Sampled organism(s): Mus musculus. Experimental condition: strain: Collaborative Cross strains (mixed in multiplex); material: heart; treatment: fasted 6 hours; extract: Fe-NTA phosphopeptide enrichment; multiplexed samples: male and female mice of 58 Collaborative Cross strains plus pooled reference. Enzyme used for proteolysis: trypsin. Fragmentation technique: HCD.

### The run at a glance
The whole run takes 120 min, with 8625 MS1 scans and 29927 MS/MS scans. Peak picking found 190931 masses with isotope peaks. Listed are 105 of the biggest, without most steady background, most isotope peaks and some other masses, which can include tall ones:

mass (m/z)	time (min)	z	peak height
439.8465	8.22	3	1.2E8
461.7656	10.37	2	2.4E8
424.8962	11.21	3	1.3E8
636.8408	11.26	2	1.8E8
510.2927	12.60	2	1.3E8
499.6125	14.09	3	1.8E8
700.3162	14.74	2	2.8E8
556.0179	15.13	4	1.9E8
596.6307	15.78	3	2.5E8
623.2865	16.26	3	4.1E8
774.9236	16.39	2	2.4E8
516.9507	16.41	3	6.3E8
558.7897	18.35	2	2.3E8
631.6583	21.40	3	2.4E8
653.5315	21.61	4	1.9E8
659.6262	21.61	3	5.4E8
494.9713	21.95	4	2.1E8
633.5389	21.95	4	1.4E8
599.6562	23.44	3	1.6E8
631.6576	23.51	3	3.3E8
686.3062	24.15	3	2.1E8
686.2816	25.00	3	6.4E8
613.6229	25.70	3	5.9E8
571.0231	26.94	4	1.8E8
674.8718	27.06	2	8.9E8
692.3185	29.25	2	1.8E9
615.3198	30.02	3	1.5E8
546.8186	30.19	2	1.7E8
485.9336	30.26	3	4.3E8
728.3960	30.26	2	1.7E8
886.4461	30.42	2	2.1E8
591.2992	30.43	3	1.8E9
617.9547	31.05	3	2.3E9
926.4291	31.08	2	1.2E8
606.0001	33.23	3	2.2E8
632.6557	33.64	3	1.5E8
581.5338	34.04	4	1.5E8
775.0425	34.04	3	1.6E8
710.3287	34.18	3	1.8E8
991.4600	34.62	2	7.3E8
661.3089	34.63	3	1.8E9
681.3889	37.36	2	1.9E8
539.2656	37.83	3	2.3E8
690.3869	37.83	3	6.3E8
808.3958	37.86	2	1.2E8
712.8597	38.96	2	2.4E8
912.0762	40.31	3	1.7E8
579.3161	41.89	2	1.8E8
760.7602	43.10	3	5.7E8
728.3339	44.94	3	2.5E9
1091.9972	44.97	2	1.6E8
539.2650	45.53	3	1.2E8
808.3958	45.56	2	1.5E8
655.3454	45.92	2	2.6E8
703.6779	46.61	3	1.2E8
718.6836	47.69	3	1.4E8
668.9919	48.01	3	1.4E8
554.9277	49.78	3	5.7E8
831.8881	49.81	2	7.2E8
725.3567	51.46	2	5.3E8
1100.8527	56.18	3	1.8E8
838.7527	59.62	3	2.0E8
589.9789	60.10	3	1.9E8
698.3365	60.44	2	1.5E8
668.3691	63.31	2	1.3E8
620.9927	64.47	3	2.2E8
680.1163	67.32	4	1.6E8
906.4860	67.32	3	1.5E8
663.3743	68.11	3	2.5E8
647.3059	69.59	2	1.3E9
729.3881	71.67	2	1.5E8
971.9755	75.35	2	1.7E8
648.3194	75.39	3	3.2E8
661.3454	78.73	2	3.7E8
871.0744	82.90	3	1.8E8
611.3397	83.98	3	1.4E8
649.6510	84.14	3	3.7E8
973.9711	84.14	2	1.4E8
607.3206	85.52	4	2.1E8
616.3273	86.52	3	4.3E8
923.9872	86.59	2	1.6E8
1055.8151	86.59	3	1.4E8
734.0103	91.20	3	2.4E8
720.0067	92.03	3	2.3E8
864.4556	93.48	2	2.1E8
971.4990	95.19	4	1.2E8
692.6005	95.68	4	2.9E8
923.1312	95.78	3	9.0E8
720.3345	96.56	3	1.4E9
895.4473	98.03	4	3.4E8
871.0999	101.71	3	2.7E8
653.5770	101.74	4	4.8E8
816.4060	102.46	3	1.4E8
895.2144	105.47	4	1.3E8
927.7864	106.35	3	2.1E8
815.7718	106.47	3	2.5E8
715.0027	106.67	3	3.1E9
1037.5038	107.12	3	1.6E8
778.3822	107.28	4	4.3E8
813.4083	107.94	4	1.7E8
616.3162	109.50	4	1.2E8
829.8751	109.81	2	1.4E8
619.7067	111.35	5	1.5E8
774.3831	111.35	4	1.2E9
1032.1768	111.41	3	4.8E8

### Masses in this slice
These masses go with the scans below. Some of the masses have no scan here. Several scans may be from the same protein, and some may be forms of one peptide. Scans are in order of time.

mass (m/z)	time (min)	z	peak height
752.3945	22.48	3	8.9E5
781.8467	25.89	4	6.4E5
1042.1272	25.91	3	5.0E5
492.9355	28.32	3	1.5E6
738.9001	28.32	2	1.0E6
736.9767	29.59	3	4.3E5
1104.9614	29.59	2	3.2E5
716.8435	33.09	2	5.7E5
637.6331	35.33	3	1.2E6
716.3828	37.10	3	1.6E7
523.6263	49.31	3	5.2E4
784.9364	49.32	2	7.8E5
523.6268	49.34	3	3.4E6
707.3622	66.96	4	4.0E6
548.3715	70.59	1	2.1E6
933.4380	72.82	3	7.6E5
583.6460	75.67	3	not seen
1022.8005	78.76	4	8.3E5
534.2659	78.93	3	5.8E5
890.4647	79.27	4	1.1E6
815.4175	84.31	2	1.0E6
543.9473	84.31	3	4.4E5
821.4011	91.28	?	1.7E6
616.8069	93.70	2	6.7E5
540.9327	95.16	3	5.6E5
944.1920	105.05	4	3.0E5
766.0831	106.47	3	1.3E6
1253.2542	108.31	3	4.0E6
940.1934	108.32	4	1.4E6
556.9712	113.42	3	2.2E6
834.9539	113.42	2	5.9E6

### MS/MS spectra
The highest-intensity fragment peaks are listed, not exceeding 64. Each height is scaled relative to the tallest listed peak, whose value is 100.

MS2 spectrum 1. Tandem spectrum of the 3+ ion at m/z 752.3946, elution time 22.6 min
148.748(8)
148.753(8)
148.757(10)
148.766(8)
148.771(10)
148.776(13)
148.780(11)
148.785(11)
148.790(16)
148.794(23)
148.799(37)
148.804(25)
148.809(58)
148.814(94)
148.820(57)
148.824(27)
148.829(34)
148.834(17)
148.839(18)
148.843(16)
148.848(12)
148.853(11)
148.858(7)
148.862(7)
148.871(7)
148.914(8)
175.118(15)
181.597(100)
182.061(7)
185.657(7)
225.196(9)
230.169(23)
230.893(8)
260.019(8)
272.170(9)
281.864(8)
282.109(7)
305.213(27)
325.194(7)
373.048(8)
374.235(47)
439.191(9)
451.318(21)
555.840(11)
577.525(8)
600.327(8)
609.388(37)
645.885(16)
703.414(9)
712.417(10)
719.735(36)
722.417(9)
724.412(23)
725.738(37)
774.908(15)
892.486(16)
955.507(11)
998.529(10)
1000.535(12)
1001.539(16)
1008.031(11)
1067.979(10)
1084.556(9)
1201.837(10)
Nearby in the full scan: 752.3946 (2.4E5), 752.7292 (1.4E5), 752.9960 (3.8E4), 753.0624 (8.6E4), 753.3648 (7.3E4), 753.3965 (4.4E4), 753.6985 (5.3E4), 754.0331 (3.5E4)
What each peak is:
451.318: y1
609.388: y3
724.412: y4
722.417: y8^2
892.486: y11^2
600.327: b3-H3PO4
774.908: b9-H3PO4^2
719.735: prec-H3PO4^3
305.213: intact tag
Possible identities:
  (+304.21)-S(+79.97)PENTEGK(+304.21)DGTK(+304.21) (90%)
From: High mobility group nucleosome-binding domain-containing protein 3 (Hmgn3, Q9DCB1)

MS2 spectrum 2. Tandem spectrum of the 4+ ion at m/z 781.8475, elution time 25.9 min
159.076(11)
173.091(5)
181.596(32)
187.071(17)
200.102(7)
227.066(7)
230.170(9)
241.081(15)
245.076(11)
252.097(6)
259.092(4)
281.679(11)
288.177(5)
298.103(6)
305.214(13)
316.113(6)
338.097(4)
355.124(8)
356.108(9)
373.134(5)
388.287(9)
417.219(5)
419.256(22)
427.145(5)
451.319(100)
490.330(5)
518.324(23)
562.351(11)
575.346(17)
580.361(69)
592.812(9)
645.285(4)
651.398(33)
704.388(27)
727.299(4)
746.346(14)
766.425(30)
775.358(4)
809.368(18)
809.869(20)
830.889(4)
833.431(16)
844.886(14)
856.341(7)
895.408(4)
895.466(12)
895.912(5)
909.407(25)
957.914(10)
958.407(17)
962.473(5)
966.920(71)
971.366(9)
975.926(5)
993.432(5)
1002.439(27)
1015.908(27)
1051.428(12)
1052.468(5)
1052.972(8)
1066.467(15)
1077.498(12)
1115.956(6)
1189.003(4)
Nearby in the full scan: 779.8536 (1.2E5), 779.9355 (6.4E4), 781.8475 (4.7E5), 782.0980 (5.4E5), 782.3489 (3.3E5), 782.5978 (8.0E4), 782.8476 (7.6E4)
What each peak is:
451.319: y1
580.361: y2
651.398: y3
766.425: y4
895.466: y5
419.256: b1
518.324: b2
575.346: b3
704.388: b4
833.431: b5
962.473: b6
1077.498: b7
746.346: b10^2
1015.908: b15^2
1051.428: b16^2
562.351: y2-H2O
281.679: y2-H2O^2
809.368: b12-H3PO4^2
844.886: b13-H3PO4^2
909.407: b14-H3PO4^2
966.920: b15-H3PO4^2
1002.439: b16-H3PO4^2
1066.467: b17-H3PO4^2
490.330: a2
159.076: internal GE-CO
187.071: internal GE
200.102: internal AQ
227.066: internal ED-H2O
241.081: internal EE-H2O
245.076: internal ED
259.092: internal EE
298.103: internal GEE-H2O
316.113: internal GEE
355.124: internal QED-H2O
373.134: internal QED
305.214: intact tag
809.869: b12-H3PO4^2 iso1
Possible identities:
  (+304.21)-NVGEEEDEERGS(+79.97)AEDAQEDAEK(+304.21) (99%)
From: Protein CLEC16A (Clec16a, Q80U30)

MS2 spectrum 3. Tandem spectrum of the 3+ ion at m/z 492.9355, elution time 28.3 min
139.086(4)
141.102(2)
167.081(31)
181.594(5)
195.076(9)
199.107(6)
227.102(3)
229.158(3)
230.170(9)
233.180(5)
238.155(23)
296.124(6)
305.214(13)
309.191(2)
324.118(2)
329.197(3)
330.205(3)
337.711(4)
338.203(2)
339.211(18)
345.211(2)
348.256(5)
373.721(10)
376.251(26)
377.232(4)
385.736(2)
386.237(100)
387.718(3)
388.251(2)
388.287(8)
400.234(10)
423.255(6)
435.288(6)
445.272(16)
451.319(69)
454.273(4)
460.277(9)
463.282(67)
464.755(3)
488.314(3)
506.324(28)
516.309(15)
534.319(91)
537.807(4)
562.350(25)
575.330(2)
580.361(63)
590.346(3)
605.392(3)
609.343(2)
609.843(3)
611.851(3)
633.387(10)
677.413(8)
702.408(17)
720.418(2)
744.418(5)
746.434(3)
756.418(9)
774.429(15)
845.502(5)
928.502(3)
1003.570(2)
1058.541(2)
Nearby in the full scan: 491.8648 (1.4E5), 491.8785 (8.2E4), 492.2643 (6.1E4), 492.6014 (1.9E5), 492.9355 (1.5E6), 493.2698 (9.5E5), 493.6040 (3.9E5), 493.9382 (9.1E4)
What each peak is:
451.319: y1
580.361: y2
677.413: y3
339.211: y3^2
376.251: b1
463.282: b2
534.319: b3
633.387: b4
562.350: y2-H2O
330.205: y3-H2O^2
746.434: y4-H3PO4
373.721: y4-H3PO4^2
845.502: y5-H3PO4
423.255: y5-H3PO4^2
1003.570: y7-H3PO4
445.272: b2-H2O
516.309: b3-H2O
702.408: b5-H3PO4
928.502: b7-H3PO4
348.256: a1
435.288: a2
506.324: a3
605.392: a4
460.277: prec-H3PO4^3
199.107: internal PE-CO
227.102: internal PE
305.214: intact tag
Possible identities:
  (+304.21)-ASAVS(+79.97)PEK(+304.21) (99%)
From: Treacle protein (Tcof1, O08784)

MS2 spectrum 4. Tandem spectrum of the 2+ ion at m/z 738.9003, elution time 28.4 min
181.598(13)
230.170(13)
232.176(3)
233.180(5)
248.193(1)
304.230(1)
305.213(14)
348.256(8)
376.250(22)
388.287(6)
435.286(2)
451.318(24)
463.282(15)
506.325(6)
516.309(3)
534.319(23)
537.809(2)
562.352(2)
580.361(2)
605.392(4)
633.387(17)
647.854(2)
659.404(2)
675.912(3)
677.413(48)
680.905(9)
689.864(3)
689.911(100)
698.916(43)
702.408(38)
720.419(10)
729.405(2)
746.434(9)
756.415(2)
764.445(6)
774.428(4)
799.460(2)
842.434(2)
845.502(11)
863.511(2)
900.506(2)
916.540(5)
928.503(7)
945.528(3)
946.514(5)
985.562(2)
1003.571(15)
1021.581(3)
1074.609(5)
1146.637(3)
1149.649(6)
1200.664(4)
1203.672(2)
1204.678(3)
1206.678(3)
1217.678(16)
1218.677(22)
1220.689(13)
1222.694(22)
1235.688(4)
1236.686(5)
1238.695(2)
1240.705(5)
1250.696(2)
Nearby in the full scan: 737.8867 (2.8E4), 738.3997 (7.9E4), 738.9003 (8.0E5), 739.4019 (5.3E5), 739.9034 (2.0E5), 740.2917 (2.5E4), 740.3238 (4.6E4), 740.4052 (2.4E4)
Same neutral mass as scan 3, at another charge and at about the same time. Recurring here: scan 3's b1, b2, b3, b4, y1, y2 and y3.
What each peak is:
451.318: y1
580.361: y2
677.413: y3
376.250: b1
463.282: b2
534.319: b3
633.387: b4
562.352: y2-H2O
659.404: y3-H2O
746.434: y4-H3PO4
845.502: y5-H3PO4
916.540: y6-H3PO4
1003.571: y7-H3PO4
516.309: b3-H2O
702.408: b5-H3PO4
799.460: b6-H3PO4
928.503: b7-H3PO4
348.256: a1
435.286: a2
506.325: a3
605.392: a4
689.911: prec-H3PO4^2
305.213: intact tag
Possible identities:
  (+304.21)-ASAVS(+79.97)PEK(+304.21) (99%)
From: Treacle protein (Tcof1, O08784)

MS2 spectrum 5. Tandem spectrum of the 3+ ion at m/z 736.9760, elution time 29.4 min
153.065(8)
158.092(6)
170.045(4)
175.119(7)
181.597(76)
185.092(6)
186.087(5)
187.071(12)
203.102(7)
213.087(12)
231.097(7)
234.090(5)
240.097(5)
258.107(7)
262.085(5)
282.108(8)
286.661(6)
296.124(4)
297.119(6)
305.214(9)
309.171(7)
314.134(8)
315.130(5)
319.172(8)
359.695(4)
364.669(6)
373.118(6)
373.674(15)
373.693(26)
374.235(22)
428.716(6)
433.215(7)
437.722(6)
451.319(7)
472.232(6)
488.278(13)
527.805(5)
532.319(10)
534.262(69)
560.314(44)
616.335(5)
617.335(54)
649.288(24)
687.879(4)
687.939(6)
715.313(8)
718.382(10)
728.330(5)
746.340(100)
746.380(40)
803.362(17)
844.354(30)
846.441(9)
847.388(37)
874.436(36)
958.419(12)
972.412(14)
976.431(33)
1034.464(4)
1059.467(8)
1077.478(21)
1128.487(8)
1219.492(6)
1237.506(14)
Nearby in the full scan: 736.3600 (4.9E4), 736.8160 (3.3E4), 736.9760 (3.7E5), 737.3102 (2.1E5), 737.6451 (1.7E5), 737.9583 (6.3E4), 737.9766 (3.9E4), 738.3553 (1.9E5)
What each peak is:
175.119: y1
319.172: y3
433.215: y4
534.262: y5
649.288: y6
746.340: y7
373.674: y7^2
847.388: y8
976.431: y9
1077.478: y10
1237.506: y11
715.313: b3
844.354: b4
972.412: b5
158.092: y1-NH3
728.330: y7-H2O
364.669: y7-H2O^2
958.419: y9-H2O
1059.467: y10-H2O
1219.492: y11-H2O
560.314: b2-H3PO4
617.335: b3-H3PO4
746.380: b4-H3PO4
874.436: b5-H3PO4
1034.464: b6-H3PO4
185.092: internal PD-CO
187.071: internal GE
203.102: internal TE-CO
213.087: internal PD
231.097: internal TE
234.090: internal C(+57.02)T-CO
240.097: internal EQ-H2O
258.107: internal EQ
262.085: internal C(+57.02)T
296.124: internal TPD-H2O
297.119: internal GEQ-H2O
314.134: internal TPD
315.130: internal GEQ
305.214: intact tag
Possible identities:
  (+304.21)-S(+79.97)WGEQC(+57.02)TETPDTNSGR (99%)
From: Kinase (Itpkb, B2RXC2)

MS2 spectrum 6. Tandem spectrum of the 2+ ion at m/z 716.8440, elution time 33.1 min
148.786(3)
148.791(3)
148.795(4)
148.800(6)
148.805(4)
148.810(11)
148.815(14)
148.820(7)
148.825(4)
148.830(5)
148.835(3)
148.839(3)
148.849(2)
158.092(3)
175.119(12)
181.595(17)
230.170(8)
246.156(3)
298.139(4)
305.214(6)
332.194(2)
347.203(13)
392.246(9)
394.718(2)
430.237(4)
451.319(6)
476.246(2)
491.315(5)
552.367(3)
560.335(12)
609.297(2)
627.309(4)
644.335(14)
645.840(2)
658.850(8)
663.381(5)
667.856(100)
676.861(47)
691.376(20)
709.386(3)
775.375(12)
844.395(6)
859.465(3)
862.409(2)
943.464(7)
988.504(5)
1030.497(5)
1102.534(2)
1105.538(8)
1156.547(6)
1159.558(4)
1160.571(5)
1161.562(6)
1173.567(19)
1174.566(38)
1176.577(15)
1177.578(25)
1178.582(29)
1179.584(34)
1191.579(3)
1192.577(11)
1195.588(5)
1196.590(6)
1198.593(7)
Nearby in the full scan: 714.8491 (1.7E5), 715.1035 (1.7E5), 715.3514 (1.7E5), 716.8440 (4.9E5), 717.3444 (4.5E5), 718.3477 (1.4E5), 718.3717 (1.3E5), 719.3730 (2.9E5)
What each peak is:
175.119: y1
246.156: y2
347.203: y3
476.246: y4
644.335: y6
775.375: y7
392.246: b1
491.315: b2
158.092: y1-NH3
627.309: y6-NH3
844.395: y8-H3PO4
943.464: y9-H3PO4
560.335: b3-H3PO4
691.376: b4-H3PO4
859.465: b6-H3PO4
988.504: b7-H3PO4
667.856: prec-H3PO4^2
298.139: internal PAE
305.214: intact tag
Possible identities:
  (+304.21)-SVS(+79.97)MPAETAR (99%)
From: Inactive rhomboid protein 1 (Rhbdf1, Q6PIX5)

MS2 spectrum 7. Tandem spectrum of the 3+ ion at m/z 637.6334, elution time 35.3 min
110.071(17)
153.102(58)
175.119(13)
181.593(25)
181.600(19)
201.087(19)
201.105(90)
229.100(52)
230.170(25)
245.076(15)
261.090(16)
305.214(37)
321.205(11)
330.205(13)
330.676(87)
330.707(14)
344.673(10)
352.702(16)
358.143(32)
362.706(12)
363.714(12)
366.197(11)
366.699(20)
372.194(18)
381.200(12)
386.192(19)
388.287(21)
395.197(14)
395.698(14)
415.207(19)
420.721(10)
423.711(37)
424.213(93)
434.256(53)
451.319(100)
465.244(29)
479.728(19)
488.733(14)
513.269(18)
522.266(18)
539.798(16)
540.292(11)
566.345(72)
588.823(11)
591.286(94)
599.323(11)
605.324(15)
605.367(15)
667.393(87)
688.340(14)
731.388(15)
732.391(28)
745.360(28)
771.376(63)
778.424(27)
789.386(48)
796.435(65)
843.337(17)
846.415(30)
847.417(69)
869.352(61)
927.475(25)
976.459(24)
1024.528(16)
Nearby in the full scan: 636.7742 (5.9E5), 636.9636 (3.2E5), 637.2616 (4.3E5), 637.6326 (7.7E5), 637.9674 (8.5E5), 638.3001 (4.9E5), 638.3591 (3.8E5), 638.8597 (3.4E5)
What each peak is:
451.319: y1
566.345: y2
667.393: y3
796.435: y4
927.475: y5
1024.528: y6
465.244: b1
522.266: b2
778.424: y4-H2O
591.286: b3-H3PO4
688.340: b4-H3PO4
789.386: b5-H3PO4
869.352: b5-H2O
358.143: internal PME
305.214: intact tag
Possible identities:
  (+304.21)-C(+57.02)GS(+79.97)PTPMETDK(+304.21) (99%)
From: Kinase (Itpkb, B2RXC2)

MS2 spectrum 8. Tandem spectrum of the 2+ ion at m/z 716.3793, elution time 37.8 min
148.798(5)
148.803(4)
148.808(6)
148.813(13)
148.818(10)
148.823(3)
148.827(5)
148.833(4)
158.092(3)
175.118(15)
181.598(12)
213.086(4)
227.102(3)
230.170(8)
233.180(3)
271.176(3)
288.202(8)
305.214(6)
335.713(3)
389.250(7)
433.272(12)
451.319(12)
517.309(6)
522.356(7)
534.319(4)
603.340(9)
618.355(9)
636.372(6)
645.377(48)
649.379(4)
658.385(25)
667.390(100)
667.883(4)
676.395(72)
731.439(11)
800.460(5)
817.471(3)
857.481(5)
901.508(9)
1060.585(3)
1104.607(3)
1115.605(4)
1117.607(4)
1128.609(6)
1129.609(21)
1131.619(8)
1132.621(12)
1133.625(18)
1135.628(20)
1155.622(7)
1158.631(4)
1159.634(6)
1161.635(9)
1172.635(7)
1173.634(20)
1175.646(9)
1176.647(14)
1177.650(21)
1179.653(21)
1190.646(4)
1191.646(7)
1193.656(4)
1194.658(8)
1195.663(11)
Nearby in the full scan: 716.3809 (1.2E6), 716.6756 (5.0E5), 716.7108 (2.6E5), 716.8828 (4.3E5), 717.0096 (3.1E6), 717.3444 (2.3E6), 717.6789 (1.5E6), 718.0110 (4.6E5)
What each peak is:
175.118: y1
288.202: y2
389.250: y3
517.309: y4
618.355: y5
731.439: y6
433.272: b1
534.319: b2
158.092: y1-NH3
271.176: y2-NH3
800.460: y7-H3PO4
901.508: y8-H3PO4
603.340: b3-H3PO4
817.471: b5-H3PO4
667.390: prec-H3PO4^2
305.214: intact tag
Possible identities:
  (+304.21)-QTS(+79.97)ITQTIR (99%)
From: Inactive rhomboid protein 1 (Rhbdf1, Q6PIX5)

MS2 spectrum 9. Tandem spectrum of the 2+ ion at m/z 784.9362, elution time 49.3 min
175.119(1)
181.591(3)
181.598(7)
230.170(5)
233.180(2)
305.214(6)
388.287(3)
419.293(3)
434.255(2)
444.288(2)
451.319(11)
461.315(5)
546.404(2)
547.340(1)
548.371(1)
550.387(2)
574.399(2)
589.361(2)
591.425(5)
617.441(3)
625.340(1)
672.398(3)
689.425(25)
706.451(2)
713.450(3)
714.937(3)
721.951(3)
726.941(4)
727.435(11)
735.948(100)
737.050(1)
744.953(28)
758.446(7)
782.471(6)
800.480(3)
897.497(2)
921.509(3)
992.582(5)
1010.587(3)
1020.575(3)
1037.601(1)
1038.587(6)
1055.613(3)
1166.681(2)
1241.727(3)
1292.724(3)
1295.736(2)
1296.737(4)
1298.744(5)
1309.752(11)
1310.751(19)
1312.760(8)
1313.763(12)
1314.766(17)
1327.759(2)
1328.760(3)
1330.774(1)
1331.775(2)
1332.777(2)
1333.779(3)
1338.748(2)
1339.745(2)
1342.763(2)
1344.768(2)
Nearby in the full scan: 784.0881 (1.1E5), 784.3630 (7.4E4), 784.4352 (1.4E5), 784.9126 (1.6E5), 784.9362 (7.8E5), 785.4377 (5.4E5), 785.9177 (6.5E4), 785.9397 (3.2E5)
What each peak is:
451.319: y1
550.387: y2
713.450: y3
461.315: b1
574.399: b2
689.425: b3
782.471: y4-H3PO4
897.497: y5-H3PO4
1010.587: y6-H3PO4
672.398: b3-NH3
758.446: b4-H3PO4
921.509: b5-H3PO4
1020.575: b6-H3PO4
546.404: a2
735.948: prec-H3PO4^2
305.214: intact tag
Possible identities:
  (+304.21)-RIDS(+79.97)YVK(+304.21) (99%)
From: Inactive rhomboid protein 1 (Rhbdf1, Q6PIX5)

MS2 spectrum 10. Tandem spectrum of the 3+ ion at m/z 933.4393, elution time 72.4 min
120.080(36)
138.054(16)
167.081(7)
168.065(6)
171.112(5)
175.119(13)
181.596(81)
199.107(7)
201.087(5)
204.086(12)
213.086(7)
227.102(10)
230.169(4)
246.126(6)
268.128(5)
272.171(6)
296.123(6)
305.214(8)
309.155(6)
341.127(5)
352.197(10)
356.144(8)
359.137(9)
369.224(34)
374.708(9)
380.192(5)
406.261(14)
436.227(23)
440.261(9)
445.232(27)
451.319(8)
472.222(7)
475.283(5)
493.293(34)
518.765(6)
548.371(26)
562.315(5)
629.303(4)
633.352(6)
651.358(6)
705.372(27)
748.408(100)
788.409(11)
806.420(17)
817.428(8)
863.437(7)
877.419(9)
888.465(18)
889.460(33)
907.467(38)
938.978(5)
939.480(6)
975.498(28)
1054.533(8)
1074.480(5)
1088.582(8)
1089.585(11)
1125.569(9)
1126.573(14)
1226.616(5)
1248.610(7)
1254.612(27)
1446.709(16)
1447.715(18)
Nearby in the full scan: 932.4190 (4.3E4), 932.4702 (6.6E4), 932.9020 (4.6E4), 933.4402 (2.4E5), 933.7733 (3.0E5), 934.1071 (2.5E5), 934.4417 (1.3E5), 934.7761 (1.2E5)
What each peak is:
175.119: y1
272.171: y2
369.224: y3
440.261: y4
651.358: y6
748.408: y7
374.708: y7^2
406.261: b1
493.293: b2
705.372: b4
806.420: b5
907.467: b6
1054.533: b7
1125.569: b8
1254.612: b9
352.197: y3-NH3
817.428: y8-H3PO4
888.465: y9-H3PO4
975.498: y10-H3PO4
1088.582: y11-H3PO4
1248.610: y12-H3PO4
1446.709: y14-H3PO4
475.283: b2-H2O
788.409: b5-H2O
889.460: b6-H2O
1226.616: a9
171.112: internal PT-CO
199.107: internal PT
201.087: internal AE
213.086: internal PD
227.102: internal EP
309.155: internal PPN
341.127: internal PTC(+57.02)-H2O
359.137: internal PTC(+57.02)
380.192: internal PPNA
472.222: internal PTC(+57.02)L
120.080: imm. F
305.214: intact tag
1447.715: y14-H3PO4 iso1
Possible identities:
  (+304.21)-TSPDTTFAEPTC(+57.02)LSAS(+79.97)PPNAPPR (99%)
From: Rho GTPase-activating protein 10 (Arhgap10, Q6Y5D8)

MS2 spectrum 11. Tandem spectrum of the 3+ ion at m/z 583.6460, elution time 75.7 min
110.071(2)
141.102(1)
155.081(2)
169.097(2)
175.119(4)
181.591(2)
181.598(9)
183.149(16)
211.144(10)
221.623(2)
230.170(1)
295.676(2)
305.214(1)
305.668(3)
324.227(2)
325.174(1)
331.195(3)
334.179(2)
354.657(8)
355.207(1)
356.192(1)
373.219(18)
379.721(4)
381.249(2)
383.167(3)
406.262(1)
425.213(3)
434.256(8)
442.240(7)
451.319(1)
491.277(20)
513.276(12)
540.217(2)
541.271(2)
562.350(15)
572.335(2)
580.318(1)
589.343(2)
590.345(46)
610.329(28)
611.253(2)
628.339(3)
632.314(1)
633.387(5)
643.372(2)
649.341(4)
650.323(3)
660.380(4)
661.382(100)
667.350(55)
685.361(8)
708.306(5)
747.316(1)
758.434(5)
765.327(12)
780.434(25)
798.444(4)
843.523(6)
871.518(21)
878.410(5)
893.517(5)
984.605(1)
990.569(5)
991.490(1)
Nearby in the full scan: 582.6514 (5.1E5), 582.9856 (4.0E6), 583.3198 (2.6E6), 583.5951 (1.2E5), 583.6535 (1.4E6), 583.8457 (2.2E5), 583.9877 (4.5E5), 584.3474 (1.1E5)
What each peak is:
175.119: y1
373.219: y3
540.217: y4
611.253: y5
708.306: y6
354.657: y6^2
765.327: y7
383.167: y7^2
878.410: y8
991.490: y9
434.256: b1
491.277: b2
590.345: b3
661.382: b4
758.434: b5
871.518: b6
984.605: b7
355.207: y3-H2O
356.192: y3-NH3
442.240: y4-H3PO4
221.623: y4-H3PO4^2
513.276: y5-H3PO4
610.329: y6-H3PO4
305.668: y6-H3PO4^2
667.350: y7-H3PO4
747.316: y7-H2O
334.179: y7-H3PO4^2
780.434: y8-H3PO4
893.517: y9-H3PO4
990.569: y10-H3PO4
649.341: y13-H2O^2
572.335: b3-H2O
643.372: b4-H2O
406.262: a1
562.350: a3
633.387: a4
843.523: a6
141.102: internal AP-CO
155.081: internal GP
169.097: internal AP
183.149: internal PL-CO
211.144: internal PL
324.227: internal PLL
381.249: internal VAPL
305.214: intact tag
Possible identities:
  (+304.21)-EGVAPLLGPAS(+79.97)PTR (99%)
From: Kinase (Itpkb, B2RXC2)

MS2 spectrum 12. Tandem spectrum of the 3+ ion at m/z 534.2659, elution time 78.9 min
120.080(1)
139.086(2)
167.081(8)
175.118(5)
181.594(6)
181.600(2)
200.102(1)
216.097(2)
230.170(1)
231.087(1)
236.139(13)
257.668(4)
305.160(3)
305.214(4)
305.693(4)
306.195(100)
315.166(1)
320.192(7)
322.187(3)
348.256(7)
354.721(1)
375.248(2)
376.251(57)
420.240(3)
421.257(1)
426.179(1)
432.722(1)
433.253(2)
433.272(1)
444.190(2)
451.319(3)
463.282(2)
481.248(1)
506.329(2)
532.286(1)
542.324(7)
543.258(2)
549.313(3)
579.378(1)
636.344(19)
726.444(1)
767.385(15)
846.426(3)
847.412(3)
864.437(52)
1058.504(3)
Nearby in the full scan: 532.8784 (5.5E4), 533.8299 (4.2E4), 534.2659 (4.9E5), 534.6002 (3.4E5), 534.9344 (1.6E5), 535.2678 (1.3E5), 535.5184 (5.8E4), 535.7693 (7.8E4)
What each peak is:
175.118: y1
322.187: y2
421.257: y3
549.313: y4
636.344: y5
767.385: y6
864.437: y7
432.722: y7^2
481.248: y8^2
376.251: b1
305.160: y2-NH3
532.286: y4-NH3
846.426: y7-H2O
847.412: y7-NH3
542.324: b3-H3PO4
348.256: a1
216.097: internal SQ
315.166: internal SQV
444.190: internal PMSQ
543.258: internal PMSQV
120.080: imm. F
305.214: intact tag
Possible identities:
  (+304.21)-APS(+79.97)PPMSQVFR (99%)
From: Eukaryotic translation initiation factor 4E transporter (Eif4enif1, Q9EST3)

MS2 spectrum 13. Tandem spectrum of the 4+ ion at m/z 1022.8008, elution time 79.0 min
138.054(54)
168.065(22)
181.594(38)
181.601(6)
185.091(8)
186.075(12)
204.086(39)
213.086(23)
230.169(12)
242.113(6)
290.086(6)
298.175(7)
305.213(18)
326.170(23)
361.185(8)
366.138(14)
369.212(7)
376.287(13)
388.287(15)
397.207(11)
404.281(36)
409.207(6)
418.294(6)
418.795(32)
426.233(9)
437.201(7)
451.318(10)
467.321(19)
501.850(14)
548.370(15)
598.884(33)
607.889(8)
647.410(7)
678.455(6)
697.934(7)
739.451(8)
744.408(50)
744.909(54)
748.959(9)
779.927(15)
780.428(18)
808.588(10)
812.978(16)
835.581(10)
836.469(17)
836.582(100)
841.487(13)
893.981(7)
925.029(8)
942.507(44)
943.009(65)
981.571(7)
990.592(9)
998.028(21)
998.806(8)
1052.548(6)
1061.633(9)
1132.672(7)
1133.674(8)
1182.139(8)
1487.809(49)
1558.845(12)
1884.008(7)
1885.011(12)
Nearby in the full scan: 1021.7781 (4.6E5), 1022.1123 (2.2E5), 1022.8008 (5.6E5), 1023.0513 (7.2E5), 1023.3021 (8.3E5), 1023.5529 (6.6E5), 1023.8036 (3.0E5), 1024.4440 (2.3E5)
What each peak is:
451.318: y1
548.370: y2
990.592: y6
1061.633: y7
1132.672: y8
1487.809: y11
744.408: y11^2
1558.845: y12
779.927: y12^2
836.469: y13^2
893.981: y14^2
1884.008: y15
942.507: y15^2
404.281: b1
836.582: b2
418.795: b2^2
467.321: b3^2
998.028: y16-NH3^2
598.884: b6-H3PO4^2
647.410: b7-H3PO4^2
697.934: b8-H3PO4^2
812.978: b10-H3PO4^2
841.487: b11-H3PO4^2
376.287: a1
808.588: a2
185.091: internal PS
213.086: internal PD
242.113: internal GPS
298.175: internal PSL
326.170: internal PDL
397.207: internal PDLA
426.233: internal PSLQ
305.213: intact tag
744.909: y11^2 iso1
780.428: y12^2 iso1
943.009: y15^2 iso1
1133.674: y8 iso1
1885.011: y15 iso1
Possible identities:
  (+304.21)-VK(+304.21)PPPS(+79.97)PTTEGPSLQPDLAPEEAAGTQRPK(+304.21) (98%)
From: PALM2-AKAP2 fusion protein (Pakap, O54931)

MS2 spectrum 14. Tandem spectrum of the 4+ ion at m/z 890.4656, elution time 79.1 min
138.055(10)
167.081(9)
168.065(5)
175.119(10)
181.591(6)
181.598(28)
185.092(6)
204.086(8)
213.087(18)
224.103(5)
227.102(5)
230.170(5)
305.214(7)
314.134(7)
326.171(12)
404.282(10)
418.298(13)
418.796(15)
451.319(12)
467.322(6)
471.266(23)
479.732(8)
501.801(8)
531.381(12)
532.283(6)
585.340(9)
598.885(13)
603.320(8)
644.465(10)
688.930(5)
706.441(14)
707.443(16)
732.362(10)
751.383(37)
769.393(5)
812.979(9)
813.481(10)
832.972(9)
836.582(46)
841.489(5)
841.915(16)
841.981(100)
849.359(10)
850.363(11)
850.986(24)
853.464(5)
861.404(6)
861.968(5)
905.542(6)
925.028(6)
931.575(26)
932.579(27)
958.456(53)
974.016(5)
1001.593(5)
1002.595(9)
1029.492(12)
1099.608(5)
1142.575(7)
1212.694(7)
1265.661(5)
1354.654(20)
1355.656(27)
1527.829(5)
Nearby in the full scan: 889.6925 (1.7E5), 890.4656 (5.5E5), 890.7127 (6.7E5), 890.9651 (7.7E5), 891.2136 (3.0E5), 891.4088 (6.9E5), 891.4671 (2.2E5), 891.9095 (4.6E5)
Compared with scan 13, the neutral mass is about 529.34 Da lighter. Shared peaks include that scan's b1, b2, b2^2 and b3^2. Shifted by that mass, divided by the ion's charge: scan 13's y7 to 532.283 (y5 here), y8 to 603.320 (y6 here), y11 to 958.456 (y9 here), y11^2 to 479.732 (y9^2 here), y12 to 1029.492 (y10 here).
What each peak is:
175.119: y1
532.283: y5
603.320: y6
732.362: y7
861.404: y8
958.456: y9
479.732: y9^2
1029.492: y10
1142.575: y11
1354.654: y13
841.915: y16^2
404.282: b1
836.582: b2
418.796: b2^2
467.322: b3^2
861.968: b10^2
598.885: b6-H3PO4^2
812.979: b10-H3PO4^2
841.489: b11-H3PO4^2
974.016: b13-NH3^2
326.171: internal PDL
305.214: intact tag
813.481: b10-H3PO4^2 iso1
1355.656: y13 iso1
Possible identities:
  (+304.21)-VK(+304.21)PPPS(+79.97)PTTEGPSLQPDLAPEEAAGTQR (98%)
From: PALM2-AKAP2 fusion protein (Pakap, O54931)

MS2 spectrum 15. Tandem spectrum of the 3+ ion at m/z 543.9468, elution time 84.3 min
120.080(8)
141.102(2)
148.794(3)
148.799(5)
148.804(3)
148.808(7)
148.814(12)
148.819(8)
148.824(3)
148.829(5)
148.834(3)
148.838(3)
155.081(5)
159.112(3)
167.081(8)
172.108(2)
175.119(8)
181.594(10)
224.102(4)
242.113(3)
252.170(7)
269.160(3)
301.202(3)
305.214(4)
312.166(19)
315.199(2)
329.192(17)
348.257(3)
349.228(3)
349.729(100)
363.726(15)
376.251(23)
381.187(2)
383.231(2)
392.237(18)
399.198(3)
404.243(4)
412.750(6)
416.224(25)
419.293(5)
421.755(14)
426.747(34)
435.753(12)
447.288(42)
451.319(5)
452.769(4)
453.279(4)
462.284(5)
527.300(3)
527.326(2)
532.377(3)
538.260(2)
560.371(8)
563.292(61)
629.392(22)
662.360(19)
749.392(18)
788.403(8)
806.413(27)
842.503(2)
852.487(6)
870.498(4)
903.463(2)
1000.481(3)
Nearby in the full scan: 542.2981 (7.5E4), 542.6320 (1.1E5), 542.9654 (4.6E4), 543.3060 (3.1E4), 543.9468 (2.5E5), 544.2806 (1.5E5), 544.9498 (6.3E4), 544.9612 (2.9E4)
What each peak is:
175.119: y1
329.192: y3
416.224: y4
563.292: y5
662.360: y6
749.392: y7
806.413: y8
903.463: y9
376.251: b1
447.288: b2
560.371: b3
312.166: y3-NH3
399.198: y4-NH3
788.403: y8-H2O
629.392: b4-H3PO4
870.498: b7-H3PO4
348.257: a1
419.293: a2
532.377: a3
155.081: internal PG
224.102: internal PGS-H2O
242.113: internal PGS
120.080: imm. F
305.214: intact tag
Possible identities:
  (+304.21)-AALS(+79.97)PGSVFSPGR (99%)
From: Kinase (Itpkb, B2RXC2)

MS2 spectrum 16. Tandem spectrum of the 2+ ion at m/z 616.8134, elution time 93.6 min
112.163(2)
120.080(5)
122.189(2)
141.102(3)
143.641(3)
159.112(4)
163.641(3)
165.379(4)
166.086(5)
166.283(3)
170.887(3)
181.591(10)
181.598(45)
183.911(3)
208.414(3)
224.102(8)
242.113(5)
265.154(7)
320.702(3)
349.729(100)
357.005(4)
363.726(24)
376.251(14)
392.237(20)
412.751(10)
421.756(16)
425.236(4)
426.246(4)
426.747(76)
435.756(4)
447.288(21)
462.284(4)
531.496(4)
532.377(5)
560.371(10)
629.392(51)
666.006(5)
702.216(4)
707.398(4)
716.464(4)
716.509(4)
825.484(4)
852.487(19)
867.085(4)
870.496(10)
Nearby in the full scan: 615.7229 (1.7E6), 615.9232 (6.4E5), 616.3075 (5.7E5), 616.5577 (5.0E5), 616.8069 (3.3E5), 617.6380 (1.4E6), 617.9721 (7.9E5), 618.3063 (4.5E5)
Compared with scan 15, this peptide measures about 397.21 Da lighter. Shared peaks include that scan's b1, b2 and b3. Shifted by that mass: that scan's y5 to 166.086 (y1 here), y6 to 265.154 (y2 here).
What each peak is:
166.086: y1
265.154: y2
376.251: b1
447.288: b2
560.371: b3
629.392: b4-H3PO4
870.496: b7-H3PO4
532.377: a3
224.102: internal PGS-H2O
242.113: internal PGS
120.080: imm. F
Possible identities:
  (+304.21)-AALS(+79.97)PGSVF (99%)
From: Kinase (Itpkb, B2RXC2)

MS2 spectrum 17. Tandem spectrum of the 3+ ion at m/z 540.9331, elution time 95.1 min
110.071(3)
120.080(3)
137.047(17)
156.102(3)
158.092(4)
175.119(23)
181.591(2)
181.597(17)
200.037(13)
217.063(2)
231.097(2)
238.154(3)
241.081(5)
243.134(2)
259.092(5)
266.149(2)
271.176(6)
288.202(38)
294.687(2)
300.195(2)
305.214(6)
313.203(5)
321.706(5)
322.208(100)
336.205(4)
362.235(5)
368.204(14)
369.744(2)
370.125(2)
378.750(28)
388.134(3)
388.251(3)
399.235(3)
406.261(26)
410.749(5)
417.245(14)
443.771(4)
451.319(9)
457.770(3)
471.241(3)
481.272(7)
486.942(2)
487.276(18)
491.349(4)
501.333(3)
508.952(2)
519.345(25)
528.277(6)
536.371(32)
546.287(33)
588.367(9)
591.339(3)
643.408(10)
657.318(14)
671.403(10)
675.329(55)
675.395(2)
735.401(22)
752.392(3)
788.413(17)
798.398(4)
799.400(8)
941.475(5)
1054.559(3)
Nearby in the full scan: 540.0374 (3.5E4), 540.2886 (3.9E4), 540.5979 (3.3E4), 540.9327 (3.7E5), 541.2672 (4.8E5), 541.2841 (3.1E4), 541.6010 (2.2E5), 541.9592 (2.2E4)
What each peak is:
175.119: y1
288.202: y2
417.245: y3
546.287: y4
675.329: y5
788.413: y6
406.261: b1
519.345: b2
158.092: y1-NH3
271.176: y2-NH3
399.235: y3-H2O
528.277: y4-H2O
657.318: y5-H2O
501.333: b2-H2O
588.367: b3-H3PO4
735.401: b4-H3PO4
491.349: a2
231.097: internal EE-CO
241.081: internal EE-H2O
243.134: internal IE
259.092: internal EE
370.125: internal EEE-H2O
388.134: internal EEE
305.214: intact tag
Possible identities:
  (+304.21)-TLS(+79.97)M(+15.99)IEEEIR (99%)
From: PALM2-AKAP2 fusion protein (Pakap, O54931)

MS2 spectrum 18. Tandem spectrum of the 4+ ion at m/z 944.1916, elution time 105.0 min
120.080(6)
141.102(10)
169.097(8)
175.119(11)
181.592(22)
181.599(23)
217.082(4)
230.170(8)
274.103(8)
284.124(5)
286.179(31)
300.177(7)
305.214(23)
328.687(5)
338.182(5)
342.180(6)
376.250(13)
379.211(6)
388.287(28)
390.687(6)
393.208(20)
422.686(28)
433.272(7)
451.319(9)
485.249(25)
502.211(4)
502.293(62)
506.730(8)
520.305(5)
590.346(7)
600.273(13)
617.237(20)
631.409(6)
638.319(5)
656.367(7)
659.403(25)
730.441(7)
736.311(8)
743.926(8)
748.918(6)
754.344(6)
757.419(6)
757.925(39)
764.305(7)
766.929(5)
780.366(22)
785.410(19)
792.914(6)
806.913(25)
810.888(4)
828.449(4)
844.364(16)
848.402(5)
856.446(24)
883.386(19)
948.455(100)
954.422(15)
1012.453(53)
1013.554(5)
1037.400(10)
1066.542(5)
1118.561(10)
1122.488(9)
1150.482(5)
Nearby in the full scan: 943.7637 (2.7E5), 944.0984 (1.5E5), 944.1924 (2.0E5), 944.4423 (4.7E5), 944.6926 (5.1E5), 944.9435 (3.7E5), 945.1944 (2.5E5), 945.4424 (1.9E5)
What each peak is:
175.119: y1
338.182: y2
485.249: y3
844.364: y6
422.686: y6^2
1012.453: y8
506.730: y8^2
376.250: b1
433.272: b2
600.273: b3
754.344: b5
883.386: b6
954.422: b7
806.913: b10^2
780.366: y6-CH4SO
390.687: y6-CH4SO^2
948.455: y8-CH4SO
1118.561: y10-CH4SO
502.293: b3-H3PO4
656.367: b5-H3PO4
785.410: b6-H3PO4
856.446: b7-H3PO4
757.925: b10-H3PO4^2
141.102: internal AP-CO
169.097: internal AP
217.082: internal SE
274.103: internal SEG
284.124: internal PGE
342.180: internal PPF
502.211: internal PPFC(+57.02)
617.237: internal PPFC(+57.02)D
659.403: internal PEK(+304.21)
730.441: internal APEK(+304.21)
764.305: internal PPFC(+57.02)DF
120.080: imm. F
305.214: intact tag
Possible identities:
  (+304.21)-AGS(+79.97)PGEAPEK(+304.21)PPFC(+57.02)DFSEGLPAPM(+15.99)DFYR (90%)
From: Pleckstrin homology domain-containing family M member 2 (Plekhm2, Q80TQ5)

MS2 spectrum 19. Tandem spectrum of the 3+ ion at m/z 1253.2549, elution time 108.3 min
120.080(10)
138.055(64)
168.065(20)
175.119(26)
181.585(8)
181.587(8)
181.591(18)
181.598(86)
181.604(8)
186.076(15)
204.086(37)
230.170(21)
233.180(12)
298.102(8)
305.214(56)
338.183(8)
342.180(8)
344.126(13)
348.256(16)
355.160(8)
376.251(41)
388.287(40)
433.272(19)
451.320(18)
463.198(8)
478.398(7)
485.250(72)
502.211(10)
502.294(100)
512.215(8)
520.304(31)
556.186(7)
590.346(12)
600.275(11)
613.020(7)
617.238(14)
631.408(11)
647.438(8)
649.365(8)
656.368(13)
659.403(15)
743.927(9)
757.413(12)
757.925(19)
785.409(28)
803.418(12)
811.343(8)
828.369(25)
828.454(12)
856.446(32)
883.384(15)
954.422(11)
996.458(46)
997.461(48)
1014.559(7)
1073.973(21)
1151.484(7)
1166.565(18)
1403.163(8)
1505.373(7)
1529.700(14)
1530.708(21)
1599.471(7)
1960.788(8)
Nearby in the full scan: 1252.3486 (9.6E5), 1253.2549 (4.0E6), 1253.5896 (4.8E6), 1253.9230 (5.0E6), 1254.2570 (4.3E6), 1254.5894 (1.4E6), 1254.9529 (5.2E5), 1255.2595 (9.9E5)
Relative to scan 18, the neutral mass is about 15.99 Da lighter. The peaks in common include that scan's b1, b2, b3, b6, b7, y1, y2 and y3. Shifted by that mass: scan 18's y6 to 828.369, y8 to 996.458.
What each peak is:
175.119: y1
338.183: y2
485.250: y3
828.369: y6
996.458: y8
1166.565: y10
1529.700: y13
376.251: b1
433.272: b2
600.275: b3
883.384: b6
954.422: b7
811.343: y6-NH3
502.294: b3-H3PO4
656.368: b5-H3PO4
785.409: b6-H3PO4
856.446: b7-H3PO4
757.925: b10-H3PO4^2
348.256: a1
342.180: internal PPF
344.126: internal PMD
355.160: internal PGEA
502.211: internal PPFC(+57.02)
512.215: internal PAPMD
617.238: internal PPFC(+57.02)D
659.403: internal PEK(+304.21)
120.080: imm. F
305.214: intact tag
997.461: y8 iso1
1530.708: y13 iso1
Possible identities:
  (+304.21)-AGS(+79.97)PGEAPEK(+304.21)PPFC(+57.02)DFSEGLPAPMDFYR (99%)
From: Pleckstrin homology domain-containing family M member 2 (Plekhm2, Q80TQ5)

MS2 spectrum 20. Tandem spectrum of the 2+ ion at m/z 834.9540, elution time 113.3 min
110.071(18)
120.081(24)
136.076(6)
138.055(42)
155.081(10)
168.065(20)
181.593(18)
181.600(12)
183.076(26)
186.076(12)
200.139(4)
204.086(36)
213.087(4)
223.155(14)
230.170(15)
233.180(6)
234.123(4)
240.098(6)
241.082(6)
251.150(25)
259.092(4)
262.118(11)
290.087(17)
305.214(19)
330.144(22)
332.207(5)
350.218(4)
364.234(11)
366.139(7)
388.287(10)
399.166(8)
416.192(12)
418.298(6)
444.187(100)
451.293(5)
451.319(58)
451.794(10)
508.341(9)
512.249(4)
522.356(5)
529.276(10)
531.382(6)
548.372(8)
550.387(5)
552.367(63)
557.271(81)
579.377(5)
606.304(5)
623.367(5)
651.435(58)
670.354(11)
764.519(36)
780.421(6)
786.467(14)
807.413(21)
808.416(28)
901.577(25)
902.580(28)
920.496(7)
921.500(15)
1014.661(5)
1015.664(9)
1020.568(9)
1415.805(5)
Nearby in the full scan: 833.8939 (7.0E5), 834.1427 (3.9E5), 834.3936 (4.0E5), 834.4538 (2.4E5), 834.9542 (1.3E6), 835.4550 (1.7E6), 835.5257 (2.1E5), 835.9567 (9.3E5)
What each peak is:
451.319: y1
552.367: y2
651.435: y3
764.519: y4
901.577: y5
451.293: y5^2
1014.661: y6
183.076: b2-H3PO4
330.144: b3-H3PO4
444.187: b4-H3PO4
557.271: b5-H3PO4
670.354: b6-H3PO4
807.413: b7-H3PO4
920.496: b8-H3PO4
223.155: internal LH-CO
234.123: internal FN-CO
251.150: internal LH
262.118: internal FN
350.218: internal HLV
364.234: internal LLH
110.071: imm. H
120.081: imm. F
305.214: intact tag
902.580: y5 iso1
Possible identities:
  (+42.01)-S(+79.97)AFNLLHLVTK(+304.21) (99%)
From: Methionine-R-sulfoxide reductase B3, mitochondrial (Msrb3, Q8BU85)

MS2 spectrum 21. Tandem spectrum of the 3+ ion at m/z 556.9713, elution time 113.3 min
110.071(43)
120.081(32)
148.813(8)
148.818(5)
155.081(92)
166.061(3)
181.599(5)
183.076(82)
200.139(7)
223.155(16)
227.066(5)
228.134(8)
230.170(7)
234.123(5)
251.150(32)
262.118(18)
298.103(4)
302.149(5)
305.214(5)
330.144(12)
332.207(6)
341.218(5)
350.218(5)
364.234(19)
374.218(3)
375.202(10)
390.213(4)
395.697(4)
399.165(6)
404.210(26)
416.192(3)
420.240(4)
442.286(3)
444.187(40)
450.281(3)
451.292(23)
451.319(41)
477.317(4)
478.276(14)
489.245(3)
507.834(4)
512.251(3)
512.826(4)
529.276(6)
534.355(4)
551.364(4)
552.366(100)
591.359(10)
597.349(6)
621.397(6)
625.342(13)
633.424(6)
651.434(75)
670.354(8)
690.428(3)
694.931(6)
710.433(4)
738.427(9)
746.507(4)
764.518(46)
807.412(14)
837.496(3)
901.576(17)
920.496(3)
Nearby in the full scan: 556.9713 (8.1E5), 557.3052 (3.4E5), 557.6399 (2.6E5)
The same neutral mass as scan 20, at another charge and at about the same time. Shared peaks include that scan's y1, y2, y3, y4, y5 and y5^2.
What each peak is:
451.319: y1
552.366: y2
651.434: y3
764.518: y4
901.576: y5
451.292: y5^2
507.834: y6^2
621.397: y8^2
694.931: y9^2
534.355: y2-H2O
633.424: y3-H2O
746.507: y4-H2O
442.286: y5-H2O^2
183.076: b2-H3PO4
330.144: b3-H3PO4
444.187: b4-H3PO4
670.354: b6-H3PO4
807.412: b7-H3PO4
404.210: b7-H3PO4^2
920.496: b8-H3PO4
200.139: internal NL-CO
223.155: internal LH-CO
228.134: internal NL
234.123: internal FN-CO
251.150: internal LH
262.118: internal FN
341.218: internal NLL
350.218: internal HLV
364.234: internal LLH
375.202: internal FNL
477.317: internal LLHL
478.276: internal NLLH
110.071: imm. H
120.081: imm. F
305.214: intact tag
Possible identities:
  (+42.01)-S(+79.97)AFNLLHLVTK(+304.21) (99%)
From: Methionine-R-sulfoxide reductase B3, mitochondrial (Msrb3, Q8BU85)

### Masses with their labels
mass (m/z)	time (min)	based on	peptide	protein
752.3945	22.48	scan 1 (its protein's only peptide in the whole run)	(+304.21)-S(+79.97)PENTEGK(+304.21)DGTK(+304.21)	Hmgn3 (rests on one peptide)
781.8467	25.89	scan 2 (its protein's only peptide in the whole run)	(+304.21)-NVGEEEDEERGS(+79.97)AEDAQEDAEK(+304.21)	Clec16a (rests on one peptide)
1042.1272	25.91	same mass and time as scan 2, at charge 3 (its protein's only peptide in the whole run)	(+304.21)-NVGEEEDEERGS(+79.97)AEDAQEDAEK(+304.21)	Clec16a (rests on one peptide)
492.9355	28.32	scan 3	(+304.21)-ASAVS(+79.97)PEK(+304.21)	Tcof1
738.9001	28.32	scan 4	(+304.21)-ASAVS(+79.97)PEK(+304.21)	Tcof1
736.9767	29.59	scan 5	(+304.21)-S(+79.97)WGEQC(+57.02)TETPDTNSGR	Itpkb
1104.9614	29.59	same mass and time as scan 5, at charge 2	(+304.21)-S(+79.97)WGEQC(+57.02)TETPDTNSGR	Itpkb
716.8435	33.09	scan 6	(+304.21)-SVS(+79.97)MPAETAR	Rhbdf1
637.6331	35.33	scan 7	(+304.21)-C(+57.02)GS(+79.97)PTPMETDK(+304.21)	Itpkb
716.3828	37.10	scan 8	(+304.21)-QTS(+79.97)ITQTIR	Rhbdf1
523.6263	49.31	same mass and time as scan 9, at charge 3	(+304.21)-RIDS(+79.97)YVK(+304.21)	Rhbdf1
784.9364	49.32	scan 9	(+304.21)-RIDS(+79.97)YVK(+304.21)	Rhbdf1
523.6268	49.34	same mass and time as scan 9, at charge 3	(+304.21)-RIDS(+79.97)YVK(+304.21)	Rhbdf1
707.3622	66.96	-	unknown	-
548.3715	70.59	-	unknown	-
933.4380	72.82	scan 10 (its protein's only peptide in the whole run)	(+304.21)-TSPDTTFAEPTC(+57.02)LSAS(+79.97)PPNAPPR	Arhgap10 (rests on one peptide)
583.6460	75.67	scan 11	(+304.21)-EGVAPLLGPAS(+79.97)PTR	Itpkb
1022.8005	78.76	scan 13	(+304.21)-VK(+304.21)PPPS(+79.97)PTTEGPSLQPDLAPEEAAGTQRPK(+304.21)	Pakap
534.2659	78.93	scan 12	(+304.21)-APS(+79.97)PPMSQVFR	Eif4enif1
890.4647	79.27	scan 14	(+304.21)-VK(+304.21)PPPS(+79.97)PTTEGPSLQPDLAPEEAAGTQR	Pakap
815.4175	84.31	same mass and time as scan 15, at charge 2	(+304.21)-AALS(+79.97)PGSVFSPGR	Itpkb
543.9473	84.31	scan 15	(+304.21)-AALS(+79.97)PGSVFSPGR	Itpkb
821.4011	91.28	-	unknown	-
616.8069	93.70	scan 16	(+304.21)-AALS(+79.97)PGSVF	Itpkb
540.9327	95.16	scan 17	(+304.21)-TLS(+79.97)M(+15.99)IEEEIR	Pakap
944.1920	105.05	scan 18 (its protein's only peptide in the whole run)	(+304.21)-AGS(+79.97)PGEAPEK(+304.21)PPFC(+57.02)DFSEGLPAPM(+15.99)DFYR	Plekhm2 (rests on one peptide)
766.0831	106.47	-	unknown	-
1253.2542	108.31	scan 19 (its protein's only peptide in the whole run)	(+304.21)-AGS(+79.97)PGEAPEK(+304.21)PPFC(+57.02)DFSEGLPAPMDFYR	Plekhm2 (rests on one peptide)
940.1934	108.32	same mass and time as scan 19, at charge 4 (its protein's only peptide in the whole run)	(+304.21)-AGS(+79.97)PGEAPEK(+304.21)PPFC(+57.02)DFSEGLPAPMDFYR	Plekhm2 (rests on one peptide)
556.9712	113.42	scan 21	(+42.01)-S(+79.97)AFNLLHLVTK(+304.21)	Msrb3
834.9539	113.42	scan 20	(+42.01)-S(+79.97)AFNLLHLVTK(+304.21)	Msrb3

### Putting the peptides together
- Scans 5, 7, 11, 15 and 16: 5 peptides of Kinase (Itpkb, B2RXC2). These scans cover residues 39-51, 209-224, 237-250 and 272-282 of its 942 residues.
- Scans 6, 8 and 9: 3 peptides of Inactive rhomboid protein 1 (Rhbdf1, Q6PIX5). These scans cover residues 49-58, 74-82 and 388-394 of its 856 residues.
- Scans 13, 14 and 17: 3 peptides of PALM2-AKAP2 fusion protein (Pakap, O54931). These scans cover residues 934-943 and 990-1019 of its 1089 residues.